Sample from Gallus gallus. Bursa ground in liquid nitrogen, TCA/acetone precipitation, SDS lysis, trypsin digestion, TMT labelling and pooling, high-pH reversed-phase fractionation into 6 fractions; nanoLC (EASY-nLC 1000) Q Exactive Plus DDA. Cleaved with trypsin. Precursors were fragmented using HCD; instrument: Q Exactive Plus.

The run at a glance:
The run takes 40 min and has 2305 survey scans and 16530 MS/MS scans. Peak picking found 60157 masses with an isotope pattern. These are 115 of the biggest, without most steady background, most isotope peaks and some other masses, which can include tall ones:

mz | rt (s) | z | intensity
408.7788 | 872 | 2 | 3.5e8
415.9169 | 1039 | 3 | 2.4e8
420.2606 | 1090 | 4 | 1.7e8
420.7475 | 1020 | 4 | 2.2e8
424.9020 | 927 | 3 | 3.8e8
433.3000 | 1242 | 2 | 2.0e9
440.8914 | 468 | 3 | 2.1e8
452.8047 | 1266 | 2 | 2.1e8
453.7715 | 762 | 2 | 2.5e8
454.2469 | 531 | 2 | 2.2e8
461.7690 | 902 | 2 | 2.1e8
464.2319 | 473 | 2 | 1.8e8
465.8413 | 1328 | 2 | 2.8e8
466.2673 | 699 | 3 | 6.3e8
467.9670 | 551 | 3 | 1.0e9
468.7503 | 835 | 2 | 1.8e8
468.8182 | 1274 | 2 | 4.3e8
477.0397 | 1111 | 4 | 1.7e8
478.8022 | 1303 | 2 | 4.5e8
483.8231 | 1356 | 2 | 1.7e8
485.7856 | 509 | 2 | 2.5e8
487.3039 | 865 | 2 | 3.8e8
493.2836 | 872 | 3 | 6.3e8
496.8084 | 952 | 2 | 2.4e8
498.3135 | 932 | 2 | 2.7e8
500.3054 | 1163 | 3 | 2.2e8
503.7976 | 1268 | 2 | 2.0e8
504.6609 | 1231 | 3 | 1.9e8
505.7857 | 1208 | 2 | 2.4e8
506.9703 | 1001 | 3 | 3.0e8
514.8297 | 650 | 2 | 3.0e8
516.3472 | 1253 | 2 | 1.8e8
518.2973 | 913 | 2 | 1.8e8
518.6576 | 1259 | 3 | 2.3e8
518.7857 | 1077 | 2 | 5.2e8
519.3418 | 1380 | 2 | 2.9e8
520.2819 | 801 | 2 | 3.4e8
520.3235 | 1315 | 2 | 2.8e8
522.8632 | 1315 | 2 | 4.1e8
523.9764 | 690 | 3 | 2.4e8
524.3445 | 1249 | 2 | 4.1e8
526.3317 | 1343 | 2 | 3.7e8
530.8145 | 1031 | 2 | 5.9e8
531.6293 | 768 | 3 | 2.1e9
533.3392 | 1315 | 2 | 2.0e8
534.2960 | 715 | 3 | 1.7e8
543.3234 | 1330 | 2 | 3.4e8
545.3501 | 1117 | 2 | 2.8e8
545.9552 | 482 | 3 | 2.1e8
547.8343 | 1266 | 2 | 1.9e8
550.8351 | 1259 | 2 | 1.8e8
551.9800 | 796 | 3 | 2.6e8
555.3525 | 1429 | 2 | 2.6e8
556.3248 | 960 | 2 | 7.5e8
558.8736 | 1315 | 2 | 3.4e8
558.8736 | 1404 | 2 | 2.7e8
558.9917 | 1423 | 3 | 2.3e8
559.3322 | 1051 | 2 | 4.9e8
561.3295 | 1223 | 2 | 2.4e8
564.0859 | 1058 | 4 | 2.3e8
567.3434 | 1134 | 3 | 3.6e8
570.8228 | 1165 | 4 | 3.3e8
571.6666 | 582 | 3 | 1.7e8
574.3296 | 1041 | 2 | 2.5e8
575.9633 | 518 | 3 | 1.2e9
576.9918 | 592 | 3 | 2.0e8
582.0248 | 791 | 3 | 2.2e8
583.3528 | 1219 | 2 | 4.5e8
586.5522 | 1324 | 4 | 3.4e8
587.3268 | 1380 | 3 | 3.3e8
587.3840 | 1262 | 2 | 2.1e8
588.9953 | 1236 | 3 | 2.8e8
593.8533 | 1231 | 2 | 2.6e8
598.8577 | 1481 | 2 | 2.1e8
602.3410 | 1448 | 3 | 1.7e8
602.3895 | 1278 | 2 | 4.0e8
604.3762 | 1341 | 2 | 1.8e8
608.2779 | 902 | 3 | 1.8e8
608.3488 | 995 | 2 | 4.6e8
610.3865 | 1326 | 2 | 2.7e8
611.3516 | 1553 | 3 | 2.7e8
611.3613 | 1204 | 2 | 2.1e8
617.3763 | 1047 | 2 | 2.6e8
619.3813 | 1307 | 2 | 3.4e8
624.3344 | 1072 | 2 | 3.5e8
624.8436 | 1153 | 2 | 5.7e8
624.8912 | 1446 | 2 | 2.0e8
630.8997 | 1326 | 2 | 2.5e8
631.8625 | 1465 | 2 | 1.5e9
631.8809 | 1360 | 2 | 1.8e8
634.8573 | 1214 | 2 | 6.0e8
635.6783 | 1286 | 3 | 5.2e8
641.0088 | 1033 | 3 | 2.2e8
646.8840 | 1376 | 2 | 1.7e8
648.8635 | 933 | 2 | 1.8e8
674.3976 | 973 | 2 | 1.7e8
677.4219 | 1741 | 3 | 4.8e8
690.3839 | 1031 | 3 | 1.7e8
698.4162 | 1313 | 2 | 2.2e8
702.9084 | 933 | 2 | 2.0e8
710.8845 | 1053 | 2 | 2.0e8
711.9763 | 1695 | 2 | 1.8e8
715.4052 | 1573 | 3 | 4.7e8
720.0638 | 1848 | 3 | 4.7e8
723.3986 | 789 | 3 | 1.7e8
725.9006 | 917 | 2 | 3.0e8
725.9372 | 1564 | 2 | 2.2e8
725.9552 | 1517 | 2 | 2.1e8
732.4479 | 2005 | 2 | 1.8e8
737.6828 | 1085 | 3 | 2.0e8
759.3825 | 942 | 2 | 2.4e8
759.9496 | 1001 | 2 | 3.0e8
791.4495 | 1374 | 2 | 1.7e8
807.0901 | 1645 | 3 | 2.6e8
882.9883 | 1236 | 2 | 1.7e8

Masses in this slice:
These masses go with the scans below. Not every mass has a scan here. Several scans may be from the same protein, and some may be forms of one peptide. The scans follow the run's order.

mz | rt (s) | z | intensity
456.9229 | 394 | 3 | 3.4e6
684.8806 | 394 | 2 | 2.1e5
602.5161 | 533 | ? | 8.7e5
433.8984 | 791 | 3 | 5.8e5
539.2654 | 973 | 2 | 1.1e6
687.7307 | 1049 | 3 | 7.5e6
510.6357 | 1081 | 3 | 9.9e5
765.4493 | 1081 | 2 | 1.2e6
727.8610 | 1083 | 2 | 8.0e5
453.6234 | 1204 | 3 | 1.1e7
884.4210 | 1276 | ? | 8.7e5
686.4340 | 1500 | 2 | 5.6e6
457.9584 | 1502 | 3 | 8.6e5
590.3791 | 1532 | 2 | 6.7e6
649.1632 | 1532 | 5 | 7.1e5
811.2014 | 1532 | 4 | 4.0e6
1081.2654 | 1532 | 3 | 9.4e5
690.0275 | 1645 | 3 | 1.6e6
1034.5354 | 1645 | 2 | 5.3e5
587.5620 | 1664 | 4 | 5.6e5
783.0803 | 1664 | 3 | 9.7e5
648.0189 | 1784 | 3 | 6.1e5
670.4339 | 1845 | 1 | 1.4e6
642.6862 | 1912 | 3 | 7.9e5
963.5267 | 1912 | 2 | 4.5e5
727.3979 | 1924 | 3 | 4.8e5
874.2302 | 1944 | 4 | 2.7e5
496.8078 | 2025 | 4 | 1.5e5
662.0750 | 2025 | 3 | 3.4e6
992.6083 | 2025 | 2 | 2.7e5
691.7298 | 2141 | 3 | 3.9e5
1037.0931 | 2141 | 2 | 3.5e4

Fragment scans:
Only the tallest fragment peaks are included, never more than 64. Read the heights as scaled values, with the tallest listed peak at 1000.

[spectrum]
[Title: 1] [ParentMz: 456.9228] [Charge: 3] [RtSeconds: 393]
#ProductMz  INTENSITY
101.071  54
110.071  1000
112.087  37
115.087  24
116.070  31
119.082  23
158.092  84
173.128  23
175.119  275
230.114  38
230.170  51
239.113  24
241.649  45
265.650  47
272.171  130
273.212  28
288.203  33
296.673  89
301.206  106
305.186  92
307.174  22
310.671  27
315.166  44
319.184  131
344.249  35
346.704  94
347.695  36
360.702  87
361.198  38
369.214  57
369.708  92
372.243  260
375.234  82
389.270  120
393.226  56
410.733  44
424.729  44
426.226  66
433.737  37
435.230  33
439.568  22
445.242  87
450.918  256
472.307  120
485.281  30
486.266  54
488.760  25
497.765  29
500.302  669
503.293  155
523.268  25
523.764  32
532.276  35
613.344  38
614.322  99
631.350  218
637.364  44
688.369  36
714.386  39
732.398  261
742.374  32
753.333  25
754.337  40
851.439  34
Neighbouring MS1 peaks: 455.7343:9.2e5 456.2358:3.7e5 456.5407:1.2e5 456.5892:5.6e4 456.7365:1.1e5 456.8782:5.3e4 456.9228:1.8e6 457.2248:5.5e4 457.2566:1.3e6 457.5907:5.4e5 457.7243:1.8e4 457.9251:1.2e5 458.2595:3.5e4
Fragment matches:
y(1) +R 175.119
y(2) +I 288.203
y(3) +S 375.234
y(4) +Q 503.293
y(5) +Q 631.350
y(6) +T 732.398
y(7)++ +H 435.230
b(1) +[TMT6plex]-A 301.206
b(2) +A 372.243
b(3) +Q 500.302
b(4) +H 637.364
b(4)++ 319.184
b(5)++ +T 369.708
b(6)++ +Q 433.737
b(7)++ +Q 497.765
y(1)-NH3 158.092
y(4)-H2O 485.281
y(4)-NH3 486.266
y(5)-H2O 613.344
y(5)-NH3 614.322
y(5)-H2O++ 307.174
y(6)-H2O 714.386
y(7)-H2O 851.439
y(7)-H2O++ 426.226
b(4)-NH3++ 310.671
b(5)-H2O++ 360.702
b(5)-NH3++ 361.198
b(6)-H2O++ 424.729
b(7)-H2O++ 488.760
b(8)-H2O++ 532.276
a(1) 273.212
a(2) 344.249
a(3) 472.307
precursor-H2O+++ 450.918
internal-TQ 230.114
internal-HT 239.113
imm Q 101.071
imm H 110.071
imm R-NH3 112.087
intact tag 230.170
Ranking:
* [TMT6plex]-AAQHTQQSIR | confident, 99%

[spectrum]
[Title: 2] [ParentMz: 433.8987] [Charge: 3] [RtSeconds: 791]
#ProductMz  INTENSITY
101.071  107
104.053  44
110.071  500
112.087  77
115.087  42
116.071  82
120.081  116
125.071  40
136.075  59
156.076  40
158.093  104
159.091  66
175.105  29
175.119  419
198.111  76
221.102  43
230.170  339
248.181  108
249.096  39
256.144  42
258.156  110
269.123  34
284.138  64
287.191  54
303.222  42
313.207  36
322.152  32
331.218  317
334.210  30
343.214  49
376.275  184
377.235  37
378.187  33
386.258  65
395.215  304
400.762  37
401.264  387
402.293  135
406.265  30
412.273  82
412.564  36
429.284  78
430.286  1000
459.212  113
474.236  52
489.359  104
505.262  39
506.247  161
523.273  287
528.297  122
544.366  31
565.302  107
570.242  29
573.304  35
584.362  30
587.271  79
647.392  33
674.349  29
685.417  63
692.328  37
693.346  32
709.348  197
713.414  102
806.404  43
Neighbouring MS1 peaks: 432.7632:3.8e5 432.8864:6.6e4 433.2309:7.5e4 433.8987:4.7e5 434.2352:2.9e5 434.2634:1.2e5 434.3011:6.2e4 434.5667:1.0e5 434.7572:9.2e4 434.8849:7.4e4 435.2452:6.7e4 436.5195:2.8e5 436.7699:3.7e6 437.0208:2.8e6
Fragment matches:
y(1) +R 175.119
y(2) +M[Oxidation] 322.152
y(3) +H 459.212
y(4) +Q 587.271
b(1) +[TMT6plex]-T 331.218
b(2) +V 430.286
b(4) +PW 713.414
y(1)-NH3 158.093
y(2)-CH4SO 258.156
y(3)-CH4SO 395.215
y(4)-CH4SO 523.273
y(4)-NH3 570.242
y(5)-CH4SO 709.348
y(6)-CH4SO 806.404
b(2)-H2O 412.273
a(1) 303.222
a(2) 402.293
precursor-CH4SO+++ 412.564
internal-PW-CO 256.144
internal-PW 284.138
imm Q 101.071
imm M 104.053
imm H 110.071
imm R-NH3 112.087
imm W 159.091
intact tag 230.170
Ranking:
* [TMT6plex]-TVPWQHM[Oxidation]R | confident, 99%

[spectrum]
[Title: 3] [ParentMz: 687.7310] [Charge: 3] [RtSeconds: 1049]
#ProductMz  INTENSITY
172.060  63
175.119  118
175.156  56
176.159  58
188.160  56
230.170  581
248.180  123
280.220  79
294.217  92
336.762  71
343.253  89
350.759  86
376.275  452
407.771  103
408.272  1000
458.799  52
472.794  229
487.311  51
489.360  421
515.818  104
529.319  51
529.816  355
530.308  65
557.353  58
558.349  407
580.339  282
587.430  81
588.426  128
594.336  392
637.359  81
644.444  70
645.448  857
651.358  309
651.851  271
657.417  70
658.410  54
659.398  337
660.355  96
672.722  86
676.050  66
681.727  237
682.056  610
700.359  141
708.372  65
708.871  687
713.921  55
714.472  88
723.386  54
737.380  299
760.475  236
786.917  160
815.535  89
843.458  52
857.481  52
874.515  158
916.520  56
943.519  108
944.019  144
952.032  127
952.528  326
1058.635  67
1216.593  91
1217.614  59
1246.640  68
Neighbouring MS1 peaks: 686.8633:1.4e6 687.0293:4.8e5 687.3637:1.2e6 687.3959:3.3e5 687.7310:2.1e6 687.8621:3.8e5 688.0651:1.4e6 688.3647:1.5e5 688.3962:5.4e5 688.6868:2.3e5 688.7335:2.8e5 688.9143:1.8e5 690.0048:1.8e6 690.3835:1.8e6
Fragment matches:
y(1) +K[TMT6plex] 376.275
y(2) +L 489.360
y(3) +V 588.426
y(4) +G 645.448
y(5) +N[Deamidated] 760.475
y(6) +N 874.515
y(9) +ENE 1246.640
b(1) +[TMT6plex]-K[TMT6plex] 587.430
b(1)++ 294.217
b(2)++ +I 350.759
b(3) +D 815.535
b(3)++ 408.272
b(4)++ +E 472.794
b(5)++ +N 529.816
b(6)++ +E 594.336
b(7)++ +N 651.358
b(8)++ +N[Deamidated] 708.871
b(9)++ +G 737.380
b(10)++ +V 786.917
b(11)++ +L 843.458
b(8)-NH3++ 700.359
precursor-H2O+++ 681.727
precursor-NH3+++ 682.056
intact tag 230.170
Ranking:
* [TMT6plex]-K[TMT6plex]IDENENN[Deamidated]GVLK[TMT6plex] | confident, 99%

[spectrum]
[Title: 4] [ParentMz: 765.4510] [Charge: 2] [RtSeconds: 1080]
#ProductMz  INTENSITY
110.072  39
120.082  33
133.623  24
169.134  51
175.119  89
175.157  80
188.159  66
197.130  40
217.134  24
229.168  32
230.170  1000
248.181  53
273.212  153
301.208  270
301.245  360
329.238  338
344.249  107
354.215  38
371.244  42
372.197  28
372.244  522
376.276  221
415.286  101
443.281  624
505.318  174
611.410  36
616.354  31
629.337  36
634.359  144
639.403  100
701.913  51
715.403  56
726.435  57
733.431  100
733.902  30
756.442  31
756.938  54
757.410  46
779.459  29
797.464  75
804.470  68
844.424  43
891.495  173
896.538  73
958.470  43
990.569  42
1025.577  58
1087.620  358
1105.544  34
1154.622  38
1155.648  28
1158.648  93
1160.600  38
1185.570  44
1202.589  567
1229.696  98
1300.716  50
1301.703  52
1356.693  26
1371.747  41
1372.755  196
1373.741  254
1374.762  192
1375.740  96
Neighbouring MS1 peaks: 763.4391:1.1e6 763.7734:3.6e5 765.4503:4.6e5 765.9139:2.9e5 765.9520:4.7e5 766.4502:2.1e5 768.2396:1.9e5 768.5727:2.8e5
Fragment matches:
y(1) +K[TMT6plex] 376.276
y(2) +E 505.318
y(3) +E 634.359
y(4) +V 733.431
y(5) +A 804.470
y(6) +S 891.495
y(7) +V 990.569
y(8) +P 1087.620
y(9) +A 1158.648
y(10) +A 1229.696
b(1) +[TMT6plex]-A 301.208
b(2) +A 372.244
b(3) +A 443.281
b(5) +PV 639.403
b(6) +S 726.435
b(7) +A 797.464
b(8) +V 896.538
b(9) +E 1025.577
b(10) +E 1154.622
y(3)-H2O 616.354
b(7)-H2O 779.459
a(1) 273.212
a(2) 344.249
a(3) 415.286
a(5) 611.410
precursor-H2O++ 756.442
precursor-NH3++ 756.938
internal-PV-CO 169.134
internal-PV 197.130
intact tag 230.170
Ranking:
* [TMT6plex]-AAAPVSAVEEK[TMT6plex] | confident, 99%

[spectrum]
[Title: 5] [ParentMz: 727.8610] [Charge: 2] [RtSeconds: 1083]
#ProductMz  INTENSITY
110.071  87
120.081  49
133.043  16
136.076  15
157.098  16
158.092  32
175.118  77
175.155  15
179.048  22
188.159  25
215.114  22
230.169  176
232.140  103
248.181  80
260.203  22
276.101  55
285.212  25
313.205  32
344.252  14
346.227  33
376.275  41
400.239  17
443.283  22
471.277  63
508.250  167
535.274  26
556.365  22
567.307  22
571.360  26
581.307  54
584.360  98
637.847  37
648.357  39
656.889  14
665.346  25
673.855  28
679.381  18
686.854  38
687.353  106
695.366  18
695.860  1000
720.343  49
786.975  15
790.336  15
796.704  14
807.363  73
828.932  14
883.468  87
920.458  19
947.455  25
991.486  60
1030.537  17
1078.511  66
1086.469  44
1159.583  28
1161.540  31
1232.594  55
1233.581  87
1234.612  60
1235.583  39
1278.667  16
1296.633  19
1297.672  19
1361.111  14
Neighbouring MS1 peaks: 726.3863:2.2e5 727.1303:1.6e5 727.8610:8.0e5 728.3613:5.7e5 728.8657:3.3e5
Fragment matches:
y(1) +R 175.118
y(2) +G 232.140
y(4) +FE 508.250
y(7) +PSD 807.363
y(9) +AL 991.486
y(10) +S 1078.511
b(3) +[TMT6plex]-M[Oxidation]SA 535.274
b(4) +L 648.357
y(1)-NH3 158.092
y(2)-NH3 215.114
y(7)-NH3 790.336
b(2)-CH4SO 400.239
b(3)-CH4SO 471.277
b(4)-CH4SO 584.360
b(7)-CH4SO 883.468
b(8)-CH4SO 1030.537
b(9)-CH4SO 1159.583
precursor-CH4SO++ 695.860
imm F 120.081
intact tag 230.169
Ranking:
* [TMT6plex]-M[Oxidation]SALPSDFEGR | confident, 99%

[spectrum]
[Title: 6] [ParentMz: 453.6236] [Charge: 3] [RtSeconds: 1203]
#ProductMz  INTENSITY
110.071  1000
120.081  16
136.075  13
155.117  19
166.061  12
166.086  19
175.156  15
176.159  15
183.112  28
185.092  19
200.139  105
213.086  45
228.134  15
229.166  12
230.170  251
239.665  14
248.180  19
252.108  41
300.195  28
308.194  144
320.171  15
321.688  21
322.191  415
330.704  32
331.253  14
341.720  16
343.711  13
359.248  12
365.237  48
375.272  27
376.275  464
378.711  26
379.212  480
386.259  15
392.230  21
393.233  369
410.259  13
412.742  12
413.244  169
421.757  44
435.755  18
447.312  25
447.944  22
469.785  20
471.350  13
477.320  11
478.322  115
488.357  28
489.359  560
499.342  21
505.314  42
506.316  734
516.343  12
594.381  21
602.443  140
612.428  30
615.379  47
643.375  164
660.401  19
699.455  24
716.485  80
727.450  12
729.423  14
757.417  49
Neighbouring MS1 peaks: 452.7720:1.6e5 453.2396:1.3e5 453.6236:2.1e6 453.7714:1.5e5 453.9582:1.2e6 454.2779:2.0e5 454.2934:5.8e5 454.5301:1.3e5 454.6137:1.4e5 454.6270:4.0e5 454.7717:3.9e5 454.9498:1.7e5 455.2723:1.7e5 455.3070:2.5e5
Fragment matches:
y(1) +K[TMT6plex] 376.275
y(2) +L 489.359
y(3) +I 602.443
y(4) +N 716.485
b(1) +[TMT6plex]-Y 393.233
b(2) +I 506.316
b(3) +H 643.375
b(3)++ 322.191
b(4) +N 757.417
b(4)++ 379.212
b(5)++ +I 435.755
y(1)-NH3 359.248
y(2)-H2O 471.350
y(4)-NH3 699.455
a(1) 365.237
a(2) 478.322
a(3) 615.379
a(4) 729.423
precursor-NH3+++ 447.944
internal-NI-CO 200.139
internal-NI 228.134
internal-HN 252.108
imm H 110.071
imm Y 136.075
intact tag 230.170
Ranking:
* [TMT6plex]-YIHNILK[TMT6plex] | fairly confident, 85%
* [TMT6plex]-YIHNLIK[TMT6plex] | doubtful, 15%
These differ only by I and L, which have the same mass.

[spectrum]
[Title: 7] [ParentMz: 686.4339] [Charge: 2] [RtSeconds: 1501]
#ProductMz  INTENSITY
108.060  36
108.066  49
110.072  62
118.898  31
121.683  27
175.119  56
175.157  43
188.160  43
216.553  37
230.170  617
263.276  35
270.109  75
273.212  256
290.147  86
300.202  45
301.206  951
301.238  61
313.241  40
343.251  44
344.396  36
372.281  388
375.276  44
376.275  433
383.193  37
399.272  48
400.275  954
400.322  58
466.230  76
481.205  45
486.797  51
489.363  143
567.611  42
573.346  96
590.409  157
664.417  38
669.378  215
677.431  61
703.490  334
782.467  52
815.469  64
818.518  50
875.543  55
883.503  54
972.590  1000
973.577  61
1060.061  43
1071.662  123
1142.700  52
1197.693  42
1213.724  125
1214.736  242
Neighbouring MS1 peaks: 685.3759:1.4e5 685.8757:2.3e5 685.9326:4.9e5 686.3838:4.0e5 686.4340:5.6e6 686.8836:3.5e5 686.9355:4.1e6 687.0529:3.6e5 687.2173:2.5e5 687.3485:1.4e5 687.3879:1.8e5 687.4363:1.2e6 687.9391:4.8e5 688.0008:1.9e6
Fragment matches:
y(1) +K[TMT6plex] 376.275
y(2) +L 489.363
y(3) +T 590.409
y(4) +L 703.490
y(5) +D 818.518
y(6) +G 875.543
y(7) +P 972.590
y(7)++ 486.797
y(8) +V 1071.662
b(1) +[TMT6plex]-A 301.206
b(2) +V 400.275
b(5) +PGD 669.378
b(6) +L 782.467
b(7) +T 883.503
a(1) 273.212
a(2) 372.281
precursor-H2O++ 677.431
internal-PGD 270.109
internal-PGDL 383.193
intact tag 230.170
Ranking:
* [TMT6plex]-AVPGDLTLK[TMT6plex] | confident, 99%

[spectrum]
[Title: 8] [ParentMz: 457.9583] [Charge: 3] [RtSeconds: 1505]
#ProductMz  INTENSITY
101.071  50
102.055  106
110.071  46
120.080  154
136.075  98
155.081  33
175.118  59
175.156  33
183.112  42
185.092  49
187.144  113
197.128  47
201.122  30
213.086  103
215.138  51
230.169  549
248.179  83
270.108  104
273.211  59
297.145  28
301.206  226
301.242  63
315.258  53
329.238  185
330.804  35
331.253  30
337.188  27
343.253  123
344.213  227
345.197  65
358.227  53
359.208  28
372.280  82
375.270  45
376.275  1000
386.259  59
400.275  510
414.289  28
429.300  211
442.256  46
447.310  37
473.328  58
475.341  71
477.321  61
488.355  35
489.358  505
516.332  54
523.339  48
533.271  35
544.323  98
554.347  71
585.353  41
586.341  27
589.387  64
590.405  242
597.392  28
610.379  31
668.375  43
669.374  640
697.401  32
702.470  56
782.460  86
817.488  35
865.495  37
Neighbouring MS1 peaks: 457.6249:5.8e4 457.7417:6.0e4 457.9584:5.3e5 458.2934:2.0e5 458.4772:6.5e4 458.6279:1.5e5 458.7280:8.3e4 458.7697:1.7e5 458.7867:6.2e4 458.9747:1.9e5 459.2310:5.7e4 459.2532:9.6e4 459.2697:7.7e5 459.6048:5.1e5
The same neutral mass as scan 7, in a different charge state and at about the same time. Shared peaks include scan 7's b(1), b(2), b(5), b(6), y(1), y(2) and y(3).
Fragment matches:
y(1) +K[TMT6plex] 376.275
y(2) +L 489.358
y(3) +T 590.405
b(1) +[TMT6plex]-A 301.206
b(2) +V 400.275
b(4) +PG 554.347
b(5) +D 669.374
b(6) +L 782.460
b(7)-H2O 865.495
a(1) 273.211
a(2) 372.280
internal-PG 155.081
internal-LT-CO 187.144
internal-VP 197.128
internal-LT 215.138
internal-PGD 270.108
intact tag 230.169
Ranking:
* [TMT6plex]-AVPGDLTLK[TMT6plex] | confident, 99%

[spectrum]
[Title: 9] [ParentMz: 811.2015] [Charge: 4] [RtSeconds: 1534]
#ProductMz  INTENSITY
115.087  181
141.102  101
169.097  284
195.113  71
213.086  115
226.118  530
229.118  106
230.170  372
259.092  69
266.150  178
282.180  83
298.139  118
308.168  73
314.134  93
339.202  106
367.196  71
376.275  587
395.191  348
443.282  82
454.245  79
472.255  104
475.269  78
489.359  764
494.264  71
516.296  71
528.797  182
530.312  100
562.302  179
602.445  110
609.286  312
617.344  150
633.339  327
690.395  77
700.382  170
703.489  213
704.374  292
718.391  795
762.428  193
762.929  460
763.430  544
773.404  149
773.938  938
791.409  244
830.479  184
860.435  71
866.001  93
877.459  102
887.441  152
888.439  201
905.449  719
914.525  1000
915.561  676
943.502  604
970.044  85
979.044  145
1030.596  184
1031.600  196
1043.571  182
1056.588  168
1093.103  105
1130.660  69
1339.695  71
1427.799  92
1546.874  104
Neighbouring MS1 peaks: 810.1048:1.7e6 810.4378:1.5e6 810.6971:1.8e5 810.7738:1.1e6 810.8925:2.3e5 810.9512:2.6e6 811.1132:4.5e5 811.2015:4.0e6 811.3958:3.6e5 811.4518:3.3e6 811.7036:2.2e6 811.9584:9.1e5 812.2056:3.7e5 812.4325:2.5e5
Fragment matches:
y(1) +K[TMT6plex] 376.275
y(2) +I 489.359
y(9) 1546.874
y(9)++ 773.938
y(9)+++ 516.296
y(10)++ +L 830.479
y(11)++ +A 866.001
y(12)++ +P 914.525
y(13)++ +E 979.044
y(14)++ +E 1043.571
y(15)++ +V 1093.103
b(2) +[TMT6plex]-NV 443.282
b(3) +S 530.312
b(4) +S 617.344
b(5) +T 718.391
b(7) +PQ 943.502
b(8) +I 1056.588
y(13)-H2O++ 970.044
b(5)-H2O 700.382
a(5) 690.395
internal-PA-CO 141.102
internal-PA 169.097
internal-PQ 226.118
internal-VE 229.118
internal-EE 259.092
internal-PAL 282.180
internal-EPA 298.139
internal-PQI 339.202
intact tag 230.170
Ranking:
* [TMT6plex]-NVSSTPQIVEEPALPTK[TMT6plex]EEEDIK[TMT6plex] picked at isotope +1 | confident, 99%

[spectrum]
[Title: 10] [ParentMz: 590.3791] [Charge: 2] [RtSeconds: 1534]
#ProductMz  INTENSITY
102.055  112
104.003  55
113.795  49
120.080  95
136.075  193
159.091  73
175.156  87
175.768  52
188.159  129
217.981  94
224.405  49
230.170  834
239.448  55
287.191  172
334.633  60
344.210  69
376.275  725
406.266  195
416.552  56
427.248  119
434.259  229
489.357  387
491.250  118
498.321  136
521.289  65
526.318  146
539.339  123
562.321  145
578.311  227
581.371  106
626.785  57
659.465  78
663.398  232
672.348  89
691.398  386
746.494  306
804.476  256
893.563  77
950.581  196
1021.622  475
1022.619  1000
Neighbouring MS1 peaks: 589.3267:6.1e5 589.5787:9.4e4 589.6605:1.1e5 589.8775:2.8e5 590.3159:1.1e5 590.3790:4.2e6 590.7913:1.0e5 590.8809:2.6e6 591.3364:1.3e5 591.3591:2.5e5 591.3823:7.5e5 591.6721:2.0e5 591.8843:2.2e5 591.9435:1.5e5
Fragment matches:
y(1) +K[TMT6plex] 376.275
y(2) +L 489.357
y(4) +GI 659.465
y(5) +S 746.494
y(6) +F 893.563
b(1) +[TMT6plex]-G 287.191
b(2) +F 434.259
b(3) +S 521.289
b(4) +G 578.311
b(5) +I 691.398
b(6) +L 804.476
a(2) 406.266
a(5) 663.398
precursor-H2O++ 581.371
imm F 120.080
intact tag 230.170
Ranking:
* [TMT6plex]-GFSGILK[TMT6plex] | confident, 99%

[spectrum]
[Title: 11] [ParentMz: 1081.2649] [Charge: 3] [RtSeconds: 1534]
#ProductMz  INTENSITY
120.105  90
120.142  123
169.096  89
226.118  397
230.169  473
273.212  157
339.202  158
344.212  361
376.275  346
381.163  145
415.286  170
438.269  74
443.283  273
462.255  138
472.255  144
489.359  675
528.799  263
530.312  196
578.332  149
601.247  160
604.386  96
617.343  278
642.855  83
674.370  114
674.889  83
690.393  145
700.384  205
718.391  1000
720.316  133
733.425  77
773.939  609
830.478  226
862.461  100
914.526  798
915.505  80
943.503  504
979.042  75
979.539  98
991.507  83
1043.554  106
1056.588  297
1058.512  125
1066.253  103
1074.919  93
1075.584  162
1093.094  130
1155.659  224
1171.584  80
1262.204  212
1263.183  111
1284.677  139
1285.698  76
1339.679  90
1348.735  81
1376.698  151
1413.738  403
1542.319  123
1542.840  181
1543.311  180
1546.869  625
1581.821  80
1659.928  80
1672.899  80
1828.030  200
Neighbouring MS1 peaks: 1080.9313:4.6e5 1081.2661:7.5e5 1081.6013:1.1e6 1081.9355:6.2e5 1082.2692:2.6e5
Fragment matches:
y(1) +K[TMT6plex] 376.275
y(2) +I 489.359
y(3) +D 604.386
y(4) +E 733.425
y(5) +E 862.461
y(6) +E 991.507
y(7)++ +K[TMT6plex] 674.889
y(9) +PT 1546.869
y(9)++ 773.939
y(10) +L 1659.928
y(10)++ 830.478
y(12) +PA 1828.030
y(12)++ 914.526
y(13)++ +E 979.042
y(14)++ +E 1043.554
y(15)++ +V 1093.094
y(18)++ +PQI 1262.204
b(1) +[TMT6plex]-N 344.212
b(2) +V 443.283
b(3) +S 530.312
b(4) +S 617.343
b(5) +T 718.391
b(7) +PQ 943.503
b(8) +I 1056.588
b(9) +V 1155.659
b(10) +E 1284.677
b(11) +E 1413.738
b(13) +PA 1581.821
b(21)++ 1376.698
b(5)-H2O 700.384
a(2) 415.286
a(5) 690.393
a(7) 915.505
precursor-H2O+++ 1074.919
internal-PA 169.096
internal-PQ 226.118
internal-PQI 339.202
internal-PQIV 438.269
intact tag 230.169
y(13)++ 13C 979.539
Ranking:
* [TMT6plex]-NVSSTPQIVEEPALPTK[TMT6plex]EEEDIK[TMT6plex] picked at isotope +1 | confident, 99%

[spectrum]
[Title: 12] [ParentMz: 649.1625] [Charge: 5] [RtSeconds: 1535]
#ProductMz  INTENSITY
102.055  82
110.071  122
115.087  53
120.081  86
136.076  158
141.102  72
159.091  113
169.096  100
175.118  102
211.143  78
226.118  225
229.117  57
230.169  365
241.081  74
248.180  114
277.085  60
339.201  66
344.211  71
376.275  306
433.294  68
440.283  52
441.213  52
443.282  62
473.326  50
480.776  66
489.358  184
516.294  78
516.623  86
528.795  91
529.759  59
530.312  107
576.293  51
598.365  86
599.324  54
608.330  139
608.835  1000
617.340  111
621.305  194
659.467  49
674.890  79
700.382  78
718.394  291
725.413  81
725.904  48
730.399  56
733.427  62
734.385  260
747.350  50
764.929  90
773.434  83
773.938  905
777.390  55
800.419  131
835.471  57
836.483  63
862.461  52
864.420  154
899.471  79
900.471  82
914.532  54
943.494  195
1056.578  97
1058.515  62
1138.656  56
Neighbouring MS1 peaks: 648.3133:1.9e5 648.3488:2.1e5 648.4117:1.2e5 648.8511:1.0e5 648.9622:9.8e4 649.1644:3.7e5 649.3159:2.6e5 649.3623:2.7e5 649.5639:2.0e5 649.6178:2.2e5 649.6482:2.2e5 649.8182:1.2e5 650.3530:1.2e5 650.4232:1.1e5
Fragment matches:
y(1) +K[TMT6plex] 376.275
y(2) +I 489.358
y(4) +ED 733.427
y(5) +E 862.461
y(7)++ +K[TMT6plex]E 674.890
y(8)++ +T 725.413
y(9)++ +P 773.938
y(9)+++ 516.294
y(12)++ +PAL 914.532
b(1) +[TMT6plex]-N 344.211
b(2) +V 443.282
b(3) +S 530.312
b(4) +S 617.340
b(5) +T 718.394
b(7) +PQ 943.494
b(8) +I 1056.578
y(9)-H2O++ 764.929
b(4)-H2O 599.324
b(5)-H2O 700.382
internal-PQI 339.201
imm E 102.055
intact tag 230.169
y(9)+++ 13C 516.623
Ranking:
* [TMT6plex]-NVSSTPQIVEEPALPTK[TMT6plex]EEEDIK[TMT6plex] picked at isotope +1 | confident, 99%

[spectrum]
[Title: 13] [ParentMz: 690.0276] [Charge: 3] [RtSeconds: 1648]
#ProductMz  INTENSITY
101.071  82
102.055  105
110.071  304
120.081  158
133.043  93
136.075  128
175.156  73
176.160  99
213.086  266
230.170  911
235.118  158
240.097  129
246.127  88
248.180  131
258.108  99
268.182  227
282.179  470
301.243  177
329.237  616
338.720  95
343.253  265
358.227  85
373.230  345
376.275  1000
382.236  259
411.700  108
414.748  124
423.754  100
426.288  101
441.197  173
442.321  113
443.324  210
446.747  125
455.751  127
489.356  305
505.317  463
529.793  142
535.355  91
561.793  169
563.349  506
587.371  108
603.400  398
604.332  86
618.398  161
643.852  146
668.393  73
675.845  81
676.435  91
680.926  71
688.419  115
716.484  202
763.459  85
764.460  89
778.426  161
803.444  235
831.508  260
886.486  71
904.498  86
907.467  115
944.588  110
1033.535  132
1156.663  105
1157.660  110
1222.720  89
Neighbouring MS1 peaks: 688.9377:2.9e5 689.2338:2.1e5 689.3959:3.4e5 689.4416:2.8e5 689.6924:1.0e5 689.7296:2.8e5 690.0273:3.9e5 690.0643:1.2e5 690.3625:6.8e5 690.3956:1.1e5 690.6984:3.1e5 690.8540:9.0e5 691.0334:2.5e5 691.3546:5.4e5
Fragment matches:
y(1) +K[TMT6plex] 376.275
y(2) +E 505.317
y(3) +L 618.398
y(4) +C[Carbamidomethyl] 778.426
y(5) +E 907.467
b(1) +[TMT6plex]-L 343.253
b(3) +PF 587.371
b(4) +T 688.419
b(5) +D 803.444
b(6) +T 904.498
b(7) +E 1033.535
b(6)-H2O 886.486
imm Q 101.071
imm E 102.055
imm F 120.081
imm C(cam) 133.043
intact tag 230.170
Ranking:
* [TMT6plex]-LPFTDTEQEC[Carbamidomethyl]LEK[TMT6plex] | confident, 99%

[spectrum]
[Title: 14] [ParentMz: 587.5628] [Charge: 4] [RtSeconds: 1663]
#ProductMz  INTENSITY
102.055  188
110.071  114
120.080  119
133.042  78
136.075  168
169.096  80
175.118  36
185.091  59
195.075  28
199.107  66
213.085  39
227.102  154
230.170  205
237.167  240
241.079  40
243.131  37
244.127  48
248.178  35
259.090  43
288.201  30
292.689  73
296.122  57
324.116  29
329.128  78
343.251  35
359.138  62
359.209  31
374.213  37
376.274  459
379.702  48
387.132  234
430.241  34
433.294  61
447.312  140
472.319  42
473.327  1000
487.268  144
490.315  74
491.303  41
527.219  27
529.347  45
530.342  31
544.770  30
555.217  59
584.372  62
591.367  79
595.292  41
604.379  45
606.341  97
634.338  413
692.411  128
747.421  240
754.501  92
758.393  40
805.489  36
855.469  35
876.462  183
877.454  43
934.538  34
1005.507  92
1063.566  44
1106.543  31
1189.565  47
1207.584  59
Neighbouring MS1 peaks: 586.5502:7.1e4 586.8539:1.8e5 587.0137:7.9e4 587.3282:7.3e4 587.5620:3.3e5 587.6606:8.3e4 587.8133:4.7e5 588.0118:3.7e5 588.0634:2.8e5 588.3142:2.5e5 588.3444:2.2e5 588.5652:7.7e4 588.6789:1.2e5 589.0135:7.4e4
Fragment matches:
y(1) +K[TMT6plex] 376.274
y(2) +P 473.327
y(2)++ 237.167
y(5) +PAL 754.501
b(1) +[TMT6plex]-E 359.209
b(3) +AG 487.268
b(4) +F 634.338
b(5) +L 747.421
b(6) +E 876.462
b(7) +E 1005.507
b(8) +T 1106.543
a(4) 606.341
internal-PA 169.096
internal-TP 199.107
internal-PE 227.102
internal-EE-H2O 241.079
internal-LE 243.131
internal-EE 259.090
internal-C[Carbamidomethyl]PA 329.128
internal-PEC[Carbamidomethyl] 387.132
internal-PEC[Carbamidomethyl]PA 555.217
imm E 102.055
imm F 120.080
imm C(cam) 133.042
intact tag 230.170
Ranking:
* [TMT6plex]-EAGFLEETTPEC[Carbamidomethyl]PALPK[TMT6plex] | confident, 99%
Probably mixed in: [TMT6plex]-TLFTLEELHAK[TMT6plex], 3+, precursor 587.35. Ions: y(2) 447.312, y(3) 584.372, b(3) 591.367, b(4) 692.411, b(6) 934.538

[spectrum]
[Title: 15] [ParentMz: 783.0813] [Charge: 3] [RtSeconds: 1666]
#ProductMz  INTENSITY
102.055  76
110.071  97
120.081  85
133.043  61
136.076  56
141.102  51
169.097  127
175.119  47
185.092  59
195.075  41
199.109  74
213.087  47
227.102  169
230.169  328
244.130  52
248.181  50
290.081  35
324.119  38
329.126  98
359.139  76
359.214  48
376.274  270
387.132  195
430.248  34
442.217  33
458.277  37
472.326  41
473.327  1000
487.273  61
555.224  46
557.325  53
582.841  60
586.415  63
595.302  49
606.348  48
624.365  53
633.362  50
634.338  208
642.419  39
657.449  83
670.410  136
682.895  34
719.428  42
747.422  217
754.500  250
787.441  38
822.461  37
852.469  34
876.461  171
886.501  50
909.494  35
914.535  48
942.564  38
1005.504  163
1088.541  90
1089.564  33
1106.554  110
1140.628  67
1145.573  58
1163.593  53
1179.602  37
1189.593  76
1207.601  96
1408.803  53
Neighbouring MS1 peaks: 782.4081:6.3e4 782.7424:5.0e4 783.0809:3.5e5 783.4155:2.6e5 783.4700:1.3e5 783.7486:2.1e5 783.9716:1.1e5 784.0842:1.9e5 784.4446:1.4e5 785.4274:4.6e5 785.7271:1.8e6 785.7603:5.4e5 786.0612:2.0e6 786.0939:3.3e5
The same neutral mass as scan 14, in a different charge state and at about the same time. Recurring here: scan 14's b(4), b(5), b(6), b(7), b(8), y(1), y(2) and y(5).
Fragment matches:
y(1) +K[TMT6plex] 376.274
y(2) +P 473.327
y(3) +L 586.415
y(4) +A 657.449
y(5) +P 754.500
y(6) +C[Carbamidomethyl] 914.535
y(8) +PE 1140.628
b(1) +[TMT6plex]-E 359.214
b(2) +A 430.248
b(3) +G 487.273
b(4) +F 634.338
b(5) +L 747.422
b(6) +E 876.461
b(7) +E 1005.504
b(8) +T 1106.554
b(9) +T 1207.601
b(8)-H2O 1088.541
b(9)-H2O 1189.593
a(4) 606.348
a(5) 719.428
a(9) 1179.602
internal-PA-CO 141.102
internal-PA 169.097
internal-TP 199.109
internal-PE 227.102
internal-EC[Carbamidomethyl] 290.081
internal-C[Carbamidomethyl]PA 329.126
internal-PEC[Carbamidomethyl] 387.132
internal-PEC[Carbamidomethyl]PA 555.224
imm E 102.055
imm F 120.081
imm C(cam) 133.043
intact tag 230.169
Ranking:
* [TMT6plex]-EAGFLEETTPEC[Carbamidomethyl]PALPK[TMT6plex] | confident, 99%

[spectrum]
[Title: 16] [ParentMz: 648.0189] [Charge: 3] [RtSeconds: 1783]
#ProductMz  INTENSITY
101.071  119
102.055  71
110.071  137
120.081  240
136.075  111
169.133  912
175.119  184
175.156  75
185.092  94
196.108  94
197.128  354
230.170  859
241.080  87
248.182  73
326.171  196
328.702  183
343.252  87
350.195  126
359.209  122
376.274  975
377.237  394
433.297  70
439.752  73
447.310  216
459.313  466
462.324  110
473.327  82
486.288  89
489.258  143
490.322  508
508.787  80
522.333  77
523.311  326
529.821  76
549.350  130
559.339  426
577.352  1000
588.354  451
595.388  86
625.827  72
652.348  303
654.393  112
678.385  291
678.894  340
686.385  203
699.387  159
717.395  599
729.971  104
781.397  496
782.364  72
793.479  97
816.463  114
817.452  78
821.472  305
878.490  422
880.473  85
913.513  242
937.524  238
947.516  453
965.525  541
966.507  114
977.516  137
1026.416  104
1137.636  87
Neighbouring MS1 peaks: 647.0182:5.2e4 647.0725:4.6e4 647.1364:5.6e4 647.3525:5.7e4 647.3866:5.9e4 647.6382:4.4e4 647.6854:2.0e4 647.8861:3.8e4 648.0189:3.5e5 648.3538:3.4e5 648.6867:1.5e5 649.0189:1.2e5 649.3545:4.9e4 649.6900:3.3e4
Fragment matches:
y(1) +K[TMT6plex] 376.274
y(2) +M[Oxidation] 523.311
y(3) +E 652.348
y(4) +E 781.397
y(5) +V 880.473
y(6) +P 977.516
y(6)++ 489.258
b(1) +[TMT6plex]-F 377.237
b(2) +I 490.322
b(3) +S 577.352
b(5) +PF 821.472
b(6) +G 878.490
b(7) +S 965.525
y(2)-CH4SO 459.313
y(3)-CH4SO 588.354
y(4)-CH4SO 717.395
y(5)-CH4SO 816.463
y(6)-CH4SO 913.513
b(3)-H2O 559.339
b(7)-H2O 947.516
a(2) 462.324
a(3) 549.350
a(5) 793.479
a(7) 937.524
internal-PV-CO 169.133
internal-SP 185.092
internal-PV 197.128
internal-PVE 326.171
imm E 102.055
imm F 120.081
intact tag 230.170
Ranking:
* [TMT6plex]-FISPFGSPVEEM[Oxidation]K[TMT6plex] | confident, 99%

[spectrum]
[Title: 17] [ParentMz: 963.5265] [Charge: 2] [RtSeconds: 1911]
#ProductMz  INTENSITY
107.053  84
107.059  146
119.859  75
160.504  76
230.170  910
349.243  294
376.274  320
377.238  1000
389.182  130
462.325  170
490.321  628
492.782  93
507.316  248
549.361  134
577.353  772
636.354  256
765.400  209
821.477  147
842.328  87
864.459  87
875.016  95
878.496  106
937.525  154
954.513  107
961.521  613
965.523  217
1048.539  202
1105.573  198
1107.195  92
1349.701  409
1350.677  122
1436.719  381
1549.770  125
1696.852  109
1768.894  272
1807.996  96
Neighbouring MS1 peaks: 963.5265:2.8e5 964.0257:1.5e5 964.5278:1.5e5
Compared with scan 16, this peptide measures about 16.00 Da lighter. The peaks in common include scan 16's b(1), b(2), b(3), b(5), b(6), b(7) and y(1). Shifted by that mass: scan 16's y(2) to 507.316, y(3) to 636.354, y(4) to 765.400, y(5) to 864.459, y(6) to 961.521.
Fragment matches:
y(1) +K[TMT6plex] 376.274
y(2) +M 507.316
y(3) +E 636.354
y(4) +E 765.400
y(5) +V 864.459
y(6) +P 961.521
y(7) +S 1048.539
y(8) +G 1105.573
y(10) +PF 1349.701
y(11) +S 1436.719
b(1) +[TMT6plex]-F 377.238
b(2) +I 490.321
b(3) +S 577.353
b(5) +PF 821.477
b(6) +G 878.496
b(7) +S 965.523
a(1) 349.243
a(2) 462.325
a(3) 549.361
precursor-H2O++ 954.513
internal-SPFG 389.182
intact tag 230.170
Ranking:
* [TMT6plex]-FISPFGSPVEEMK[TMT6plex] | confident, 99%

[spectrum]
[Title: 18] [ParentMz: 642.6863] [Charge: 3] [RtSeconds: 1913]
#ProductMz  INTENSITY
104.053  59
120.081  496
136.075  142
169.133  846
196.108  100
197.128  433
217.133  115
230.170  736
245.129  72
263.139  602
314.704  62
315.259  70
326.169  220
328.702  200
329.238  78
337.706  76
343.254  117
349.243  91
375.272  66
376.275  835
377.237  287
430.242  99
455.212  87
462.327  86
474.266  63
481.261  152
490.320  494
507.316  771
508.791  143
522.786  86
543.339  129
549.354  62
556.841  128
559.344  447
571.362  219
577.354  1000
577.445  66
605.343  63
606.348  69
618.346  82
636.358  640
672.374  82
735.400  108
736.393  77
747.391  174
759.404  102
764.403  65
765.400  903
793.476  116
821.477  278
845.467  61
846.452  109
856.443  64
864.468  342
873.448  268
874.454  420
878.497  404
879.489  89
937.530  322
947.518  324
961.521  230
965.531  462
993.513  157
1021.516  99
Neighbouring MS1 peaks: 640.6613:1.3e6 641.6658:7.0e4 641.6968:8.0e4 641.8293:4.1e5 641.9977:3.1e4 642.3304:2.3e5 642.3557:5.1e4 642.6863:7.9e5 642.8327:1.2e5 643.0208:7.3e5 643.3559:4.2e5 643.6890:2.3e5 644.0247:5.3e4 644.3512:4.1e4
Same neutral mass as scan 17, at another charge and at about the same time. Shared peaks include that scan's b(6), b(7), y(1), y(2), y(3), y(4), y(5) and y(6).
Fragment matches:
y(1) +K[TMT6plex] 376.275
y(2) +M 507.316
y(3) +E 636.358
y(4) +E 765.400
y(5) +V 864.468
y(6) +P 961.521
y(6)++ 481.261
b(1) +[TMT6plex]-F 377.237
b(2) +I 490.320
b(3) +S 577.354
b(5) +PF 821.477
b(6) +G 878.497
b(7) +S 965.531
y(3)-H2O 618.346
y(4)-H2O 747.391
y(5)-H2O 846.452
b(3)-H2O 559.344
b(7)-H2O 947.518
a(1) 349.243
a(2) 462.327
a(3) 549.354
a(5) 793.476
a(7) 937.530
internal-PV-CO 169.133
internal-PV 197.128
internal-PF-CO 217.133
internal-PF 245.129
internal-PVE 326.169
internal-PVEE 455.212
imm M 104.053
imm F 120.081
intact tag 230.170
Ranking:
* [TMT6plex]-FISPFGSPVEEMK[TMT6plex] | confident, 99%

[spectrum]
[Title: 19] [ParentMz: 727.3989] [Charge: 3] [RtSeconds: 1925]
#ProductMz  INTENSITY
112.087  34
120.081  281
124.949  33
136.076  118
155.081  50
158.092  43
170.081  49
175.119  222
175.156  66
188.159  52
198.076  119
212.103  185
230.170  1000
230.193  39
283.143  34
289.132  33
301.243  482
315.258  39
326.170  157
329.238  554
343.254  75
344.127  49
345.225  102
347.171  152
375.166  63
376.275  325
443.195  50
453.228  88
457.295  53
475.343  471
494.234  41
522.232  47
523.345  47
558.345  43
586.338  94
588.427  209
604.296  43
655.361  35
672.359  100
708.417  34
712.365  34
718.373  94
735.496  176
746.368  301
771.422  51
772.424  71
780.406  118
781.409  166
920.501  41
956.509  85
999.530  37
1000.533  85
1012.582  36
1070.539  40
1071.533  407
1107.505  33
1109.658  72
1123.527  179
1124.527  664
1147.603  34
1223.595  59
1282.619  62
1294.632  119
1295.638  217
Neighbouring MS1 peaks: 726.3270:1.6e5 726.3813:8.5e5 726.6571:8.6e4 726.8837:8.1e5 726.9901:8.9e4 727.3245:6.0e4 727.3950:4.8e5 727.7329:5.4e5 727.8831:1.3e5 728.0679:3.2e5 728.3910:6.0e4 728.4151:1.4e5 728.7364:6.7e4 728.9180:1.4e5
Fragment matches:
y(1) +K[TMT6plex] 376.275
y(2) +V 475.343
y(3) +I 588.427
y(4) +F 735.496
y(8) 1109.658
b(1) +[TMT6plex]-L 343.254
b(2) +N 457.295
b(3) +E 586.338
b(4) +C[Carbamidomethyl] 746.368
b(6) +PL 956.509
b(7) +D 1071.533
b(10) +PGG 1282.619
a(1) 315.258
a(3) 558.345
a(4) 718.373
internal-PGG 212.103
internal-PLD 326.170
internal-PGGY 375.166
internal-PGGYF 522.232
imm F 120.081
imm Y 136.076
intact tag 230.170
Ranking:
* [TMT6plex]-LNEC[Carbamidomethyl]PLDPGGYFIVK[TMT6plex] | confident, 99%

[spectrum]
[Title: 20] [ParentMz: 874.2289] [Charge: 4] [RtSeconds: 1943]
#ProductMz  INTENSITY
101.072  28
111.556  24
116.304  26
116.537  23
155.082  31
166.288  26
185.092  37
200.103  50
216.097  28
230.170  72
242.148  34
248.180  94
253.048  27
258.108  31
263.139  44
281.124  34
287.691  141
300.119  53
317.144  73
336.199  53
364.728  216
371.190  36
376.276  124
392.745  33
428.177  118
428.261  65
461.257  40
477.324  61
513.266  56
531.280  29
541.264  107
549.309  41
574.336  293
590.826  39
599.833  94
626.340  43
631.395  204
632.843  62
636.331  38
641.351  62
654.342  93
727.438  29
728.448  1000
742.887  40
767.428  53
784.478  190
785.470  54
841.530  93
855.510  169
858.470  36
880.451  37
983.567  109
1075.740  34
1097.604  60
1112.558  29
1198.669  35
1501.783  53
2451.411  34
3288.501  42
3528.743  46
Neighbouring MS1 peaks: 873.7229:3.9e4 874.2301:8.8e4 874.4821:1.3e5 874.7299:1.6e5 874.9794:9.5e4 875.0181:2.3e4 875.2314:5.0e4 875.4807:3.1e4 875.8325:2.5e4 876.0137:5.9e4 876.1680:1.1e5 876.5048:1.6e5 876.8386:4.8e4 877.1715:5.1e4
Fragment matches:
y(1) +K[TMT6plex] 376.276
y(2) +T 477.324
y(3)++ +P 287.691
y(4) +G 631.395
y(5) +P 728.448
y(5)++ 364.728
y(6) +L 841.530
b(3) +[TMT6plex]-GSS 461.257
b(4) +L 574.336
b(6) +PL 784.478
b(7) +A 855.510
b(8) +Q 983.567
b(9) +N 1097.604
b(10) +T 1198.669
b(13) +TMA 1501.783
internal-PG 155.082
internal-PS 185.092
internal-AQ 200.103
internal-NT 216.097
internal-LQ 242.148
internal-QE 258.108
internal-PSD 300.119
internal-NTT 317.144
internal-QEL 371.190
internal-QPSD 428.177
internal-PSDQL 541.264
internal-PSDQLL 654.342
imm Q 101.072
intact tag 230.170
Ranking:
* [TMT6plex]-GSSLPLAQNTTMAQELQPSDQLLLPGPTK[TMT6plex] | confident, 99%

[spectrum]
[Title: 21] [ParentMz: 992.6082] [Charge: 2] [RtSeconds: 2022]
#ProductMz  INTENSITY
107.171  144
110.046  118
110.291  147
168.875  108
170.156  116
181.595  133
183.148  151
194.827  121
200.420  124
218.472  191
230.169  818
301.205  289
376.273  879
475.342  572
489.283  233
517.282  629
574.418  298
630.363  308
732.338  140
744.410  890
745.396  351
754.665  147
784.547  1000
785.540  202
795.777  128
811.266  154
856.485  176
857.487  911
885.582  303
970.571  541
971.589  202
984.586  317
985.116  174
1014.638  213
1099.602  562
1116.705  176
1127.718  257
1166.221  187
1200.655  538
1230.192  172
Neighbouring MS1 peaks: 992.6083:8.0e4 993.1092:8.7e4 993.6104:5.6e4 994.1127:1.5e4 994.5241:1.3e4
Fragment matches:
y(1) +K[TMT6plex] 376.273
y(2) +V 475.342
y(3) +V 574.418
y(5) +PL 784.547
y(6) +T 885.582
y(7) +E 1014.638
y(8) +L 1127.718
b(1) +[TMT6plex]-A 301.205
b(3) +SE 517.282
b(4) +L 630.363
b(5) +N 744.410
b(6) +L 857.487
b(7) +L 970.571
b(8) +E 1099.602
b(9) +T 1200.655
a(3) 489.283
intact tag 230.169
Ranking:
* [TMT6plex]-ASELNLLETPLVVK[TMT6plex] | confident, 99%

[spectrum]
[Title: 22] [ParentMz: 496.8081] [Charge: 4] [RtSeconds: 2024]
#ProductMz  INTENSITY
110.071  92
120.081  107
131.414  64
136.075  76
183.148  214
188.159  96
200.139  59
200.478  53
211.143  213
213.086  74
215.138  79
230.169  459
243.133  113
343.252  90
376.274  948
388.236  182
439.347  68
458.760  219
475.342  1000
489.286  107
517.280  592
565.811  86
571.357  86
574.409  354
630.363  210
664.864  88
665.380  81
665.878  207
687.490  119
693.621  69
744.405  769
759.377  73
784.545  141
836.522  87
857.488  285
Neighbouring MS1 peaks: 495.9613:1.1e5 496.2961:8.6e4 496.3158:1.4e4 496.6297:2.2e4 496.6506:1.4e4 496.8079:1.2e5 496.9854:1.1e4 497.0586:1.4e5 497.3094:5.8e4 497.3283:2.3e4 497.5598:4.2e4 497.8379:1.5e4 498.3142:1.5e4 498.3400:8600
Same neutral mass as scan 21, in a different charge state and at about the same time. Recurring here: that scan's b(3), b(4), b(5), b(6), y(1), y(2), y(3) and y(5).
Fragment matches:
y(1) +K[TMT6plex] 376.274
y(2) +V 475.342
y(3) +V 574.409
y(4) +L 687.490
y(5) +P 784.545
b(2) +[TMT6plex]-AS 388.236
b(3) +E 517.280
b(4) +L 630.363
b(5) +N 744.405
b(6) +L 857.488
a(3) 489.286
internal-PL-CO 183.148
internal-PL 211.143
internal-EL-CO 215.138
internal-EL 243.133
intact tag 230.169
Ranking:
* [TMT6plex]-ASELNLLETPLVVK[TMT6plex] | confident, 99%

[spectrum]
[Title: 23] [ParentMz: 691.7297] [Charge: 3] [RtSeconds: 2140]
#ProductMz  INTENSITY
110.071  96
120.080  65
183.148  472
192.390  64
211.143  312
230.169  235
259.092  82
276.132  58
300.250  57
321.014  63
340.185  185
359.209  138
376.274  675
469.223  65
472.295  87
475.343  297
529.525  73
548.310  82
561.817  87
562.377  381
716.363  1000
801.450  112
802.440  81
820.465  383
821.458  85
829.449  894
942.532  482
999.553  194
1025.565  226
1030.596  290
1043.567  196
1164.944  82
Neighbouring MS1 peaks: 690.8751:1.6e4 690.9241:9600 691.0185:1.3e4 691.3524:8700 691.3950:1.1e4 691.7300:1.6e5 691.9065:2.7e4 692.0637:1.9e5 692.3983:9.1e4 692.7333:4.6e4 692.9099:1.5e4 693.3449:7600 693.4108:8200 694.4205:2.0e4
Fragment matches:
y(1) +K[TMT6plex] 376.274
y(2) +V 475.343
y(3) +S 562.377
y(5) +EE 820.465
y(7) +PL 1030.596
y(12)++ 801.450
b(1) +[TMT6plex]-E 359.209
b(2) +L 472.295
b(4) +ED 716.363
b(5) +L 829.449
b(6) +L 942.532
b(7) +T 1043.567
y(5)-H2O 802.440
b(7)-H2O 1025.565
internal-PL-CO 183.148
internal-PL 211.143
internal-EE 259.092
internal-PLE 340.185
intact tag 230.169
Ranking:
* [TMT6plex]-ELEDLLTPLEESVK[TMT6plex] | confident, 99%

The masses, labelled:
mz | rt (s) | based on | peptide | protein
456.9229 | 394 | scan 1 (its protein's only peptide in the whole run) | [TMT6plex]-AAQHTQQSIR | CCNA2 (rests on one peptide)
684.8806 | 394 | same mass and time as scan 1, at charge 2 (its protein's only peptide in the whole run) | [TMT6plex]-AAQHTQQSIR | CCNA2 (rests on one peptide)
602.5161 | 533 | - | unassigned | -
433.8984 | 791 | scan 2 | [TMT6plex]-TVPWQHM[Oxidation]R | AHCTF1
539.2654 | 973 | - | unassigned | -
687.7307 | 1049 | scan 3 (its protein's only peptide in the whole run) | [TMT6plex]-K[TMT6plex]IDENENN[Deamidated]GVLK[TMT6plex] | DCAF8 (rests on one peptide)
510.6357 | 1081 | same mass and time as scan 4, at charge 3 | [TMT6plex]-AAAPVSAVEEK[TMT6plex] | POLR3B
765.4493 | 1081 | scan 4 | [TMT6plex]-AAAPVSAVEEK[TMT6plex] | POLR3B
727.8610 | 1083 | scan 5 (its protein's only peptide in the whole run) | [TMT6plex]-M[Oxidation]SALPSDFEGR | Vacuolar protein sorting-associated protein 28 homolog (A0A8V0Y0L8) (rests on one peptide)
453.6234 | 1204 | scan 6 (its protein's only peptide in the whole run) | [TMT6plex]-YIHNILK[TMT6plex] | NSRP1 (rests on one peptide)
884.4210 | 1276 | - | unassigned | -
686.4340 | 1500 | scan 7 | [TMT6plex]-AVPGDLTLK[TMT6plex] | PUS7
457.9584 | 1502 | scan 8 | [TMT6plex]-AVPGDLTLK[TMT6plex] | PUS7
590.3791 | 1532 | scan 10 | [TMT6plex]-GFSGILK[TMT6plex] | PUS7
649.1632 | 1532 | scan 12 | [TMT6plex]-NVSSTPQIVEEPALPTK[TMT6plex]EEEDIK[TMT6plex] picked at isotope +1 | AHCTF1
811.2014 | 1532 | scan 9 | [TMT6plex]-NVSSTPQIVEEPALPTK[TMT6plex]EEEDIK[TMT6plex] picked at isotope +1 | AHCTF1
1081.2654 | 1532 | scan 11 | [TMT6plex]-NVSSTPQIVEEPALPTK[TMT6plex]EEEDIK[TMT6plex] picked at isotope +1 | AHCTF1
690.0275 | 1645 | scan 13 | [TMT6plex]-LPFTDTEQEC[Carbamidomethyl]LEK[TMT6plex] | AHCTF1
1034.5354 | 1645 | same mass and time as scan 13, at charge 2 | [TMT6plex]-LPFTDTEQEC[Carbamidomethyl]LEK[TMT6plex] | AHCTF1
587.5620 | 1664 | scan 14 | [TMT6plex]-EAGFLEETTPEC[Carbamidomethyl]PALPK[TMT6plex] | AHCTF1
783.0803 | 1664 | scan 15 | [TMT6plex]-EAGFLEETTPEC[Carbamidomethyl]PALPK[TMT6plex] | AHCTF1
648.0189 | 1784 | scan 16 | [TMT6plex]-FISPFGSPVEEM[Oxidation]K[TMT6plex] | AHCTF1
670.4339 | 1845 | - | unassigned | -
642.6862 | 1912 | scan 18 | [TMT6plex]-FISPFGSPVEEMK[TMT6plex] | AHCTF1
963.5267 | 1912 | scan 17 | [TMT6plex]-FISPFGSPVEEMK[TMT6plex] | AHCTF1
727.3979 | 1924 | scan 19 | [TMT6plex]-LNEC[Carbamidomethyl]PLDPGGYFIVK[TMT6plex] | POLR3B
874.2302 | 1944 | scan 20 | [TMT6plex]-GSSLPLAQNTTMAQELQPSDQLLLPGPTK[TMT6plex] | AHCTF1
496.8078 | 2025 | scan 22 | [TMT6plex]-ASELNLLETPLVVK[TMT6plex] | AHCTF1
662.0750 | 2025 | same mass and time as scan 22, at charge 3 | [TMT6plex]-ASELNLLETPLVVK[TMT6plex] | AHCTF1
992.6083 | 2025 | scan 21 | [TMT6plex]-ASELNLLETPLVVK[TMT6plex] | AHCTF1
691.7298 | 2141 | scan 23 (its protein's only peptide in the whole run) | [TMT6plex]-ELEDLLTPLEESVK[TMT6plex] | NUP62 (rests on one peptide)
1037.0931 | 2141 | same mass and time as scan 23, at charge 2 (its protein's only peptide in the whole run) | [TMT6plex]-ELEDLLTPLEESVK[TMT6plex] | NUP62 (rests on one peptide)

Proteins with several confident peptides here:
- Scans 2, 9, 11, 12, 13, 14, 15, 16, 17, 18, 20, 21 and 22: 7 peptides of AT-hook containing transcription factor 1 (AHCTF1, A0A8V0Y5R2). These scans cover residues 838-845, 928-940, 1167-1180, 1389-1405, 1909-1937, 2167-2189 and 2231-2243 of its 2277 residues.
- Scans 4 and 19: 2 peptides of DNA-directed RNA polymerase subunit beta (POLR3B, A0A3Q2UB09). These scans cover residues 16-26 and 139-153 of its 1113 residues.
- Scans 7, 8 and 10: 2 peptides of Pseudouridylate synthase 7 homolog (PUS7, A0A8V0Y5Y2). These scans cover residues 114-120 and 494-502 of its 656 residues.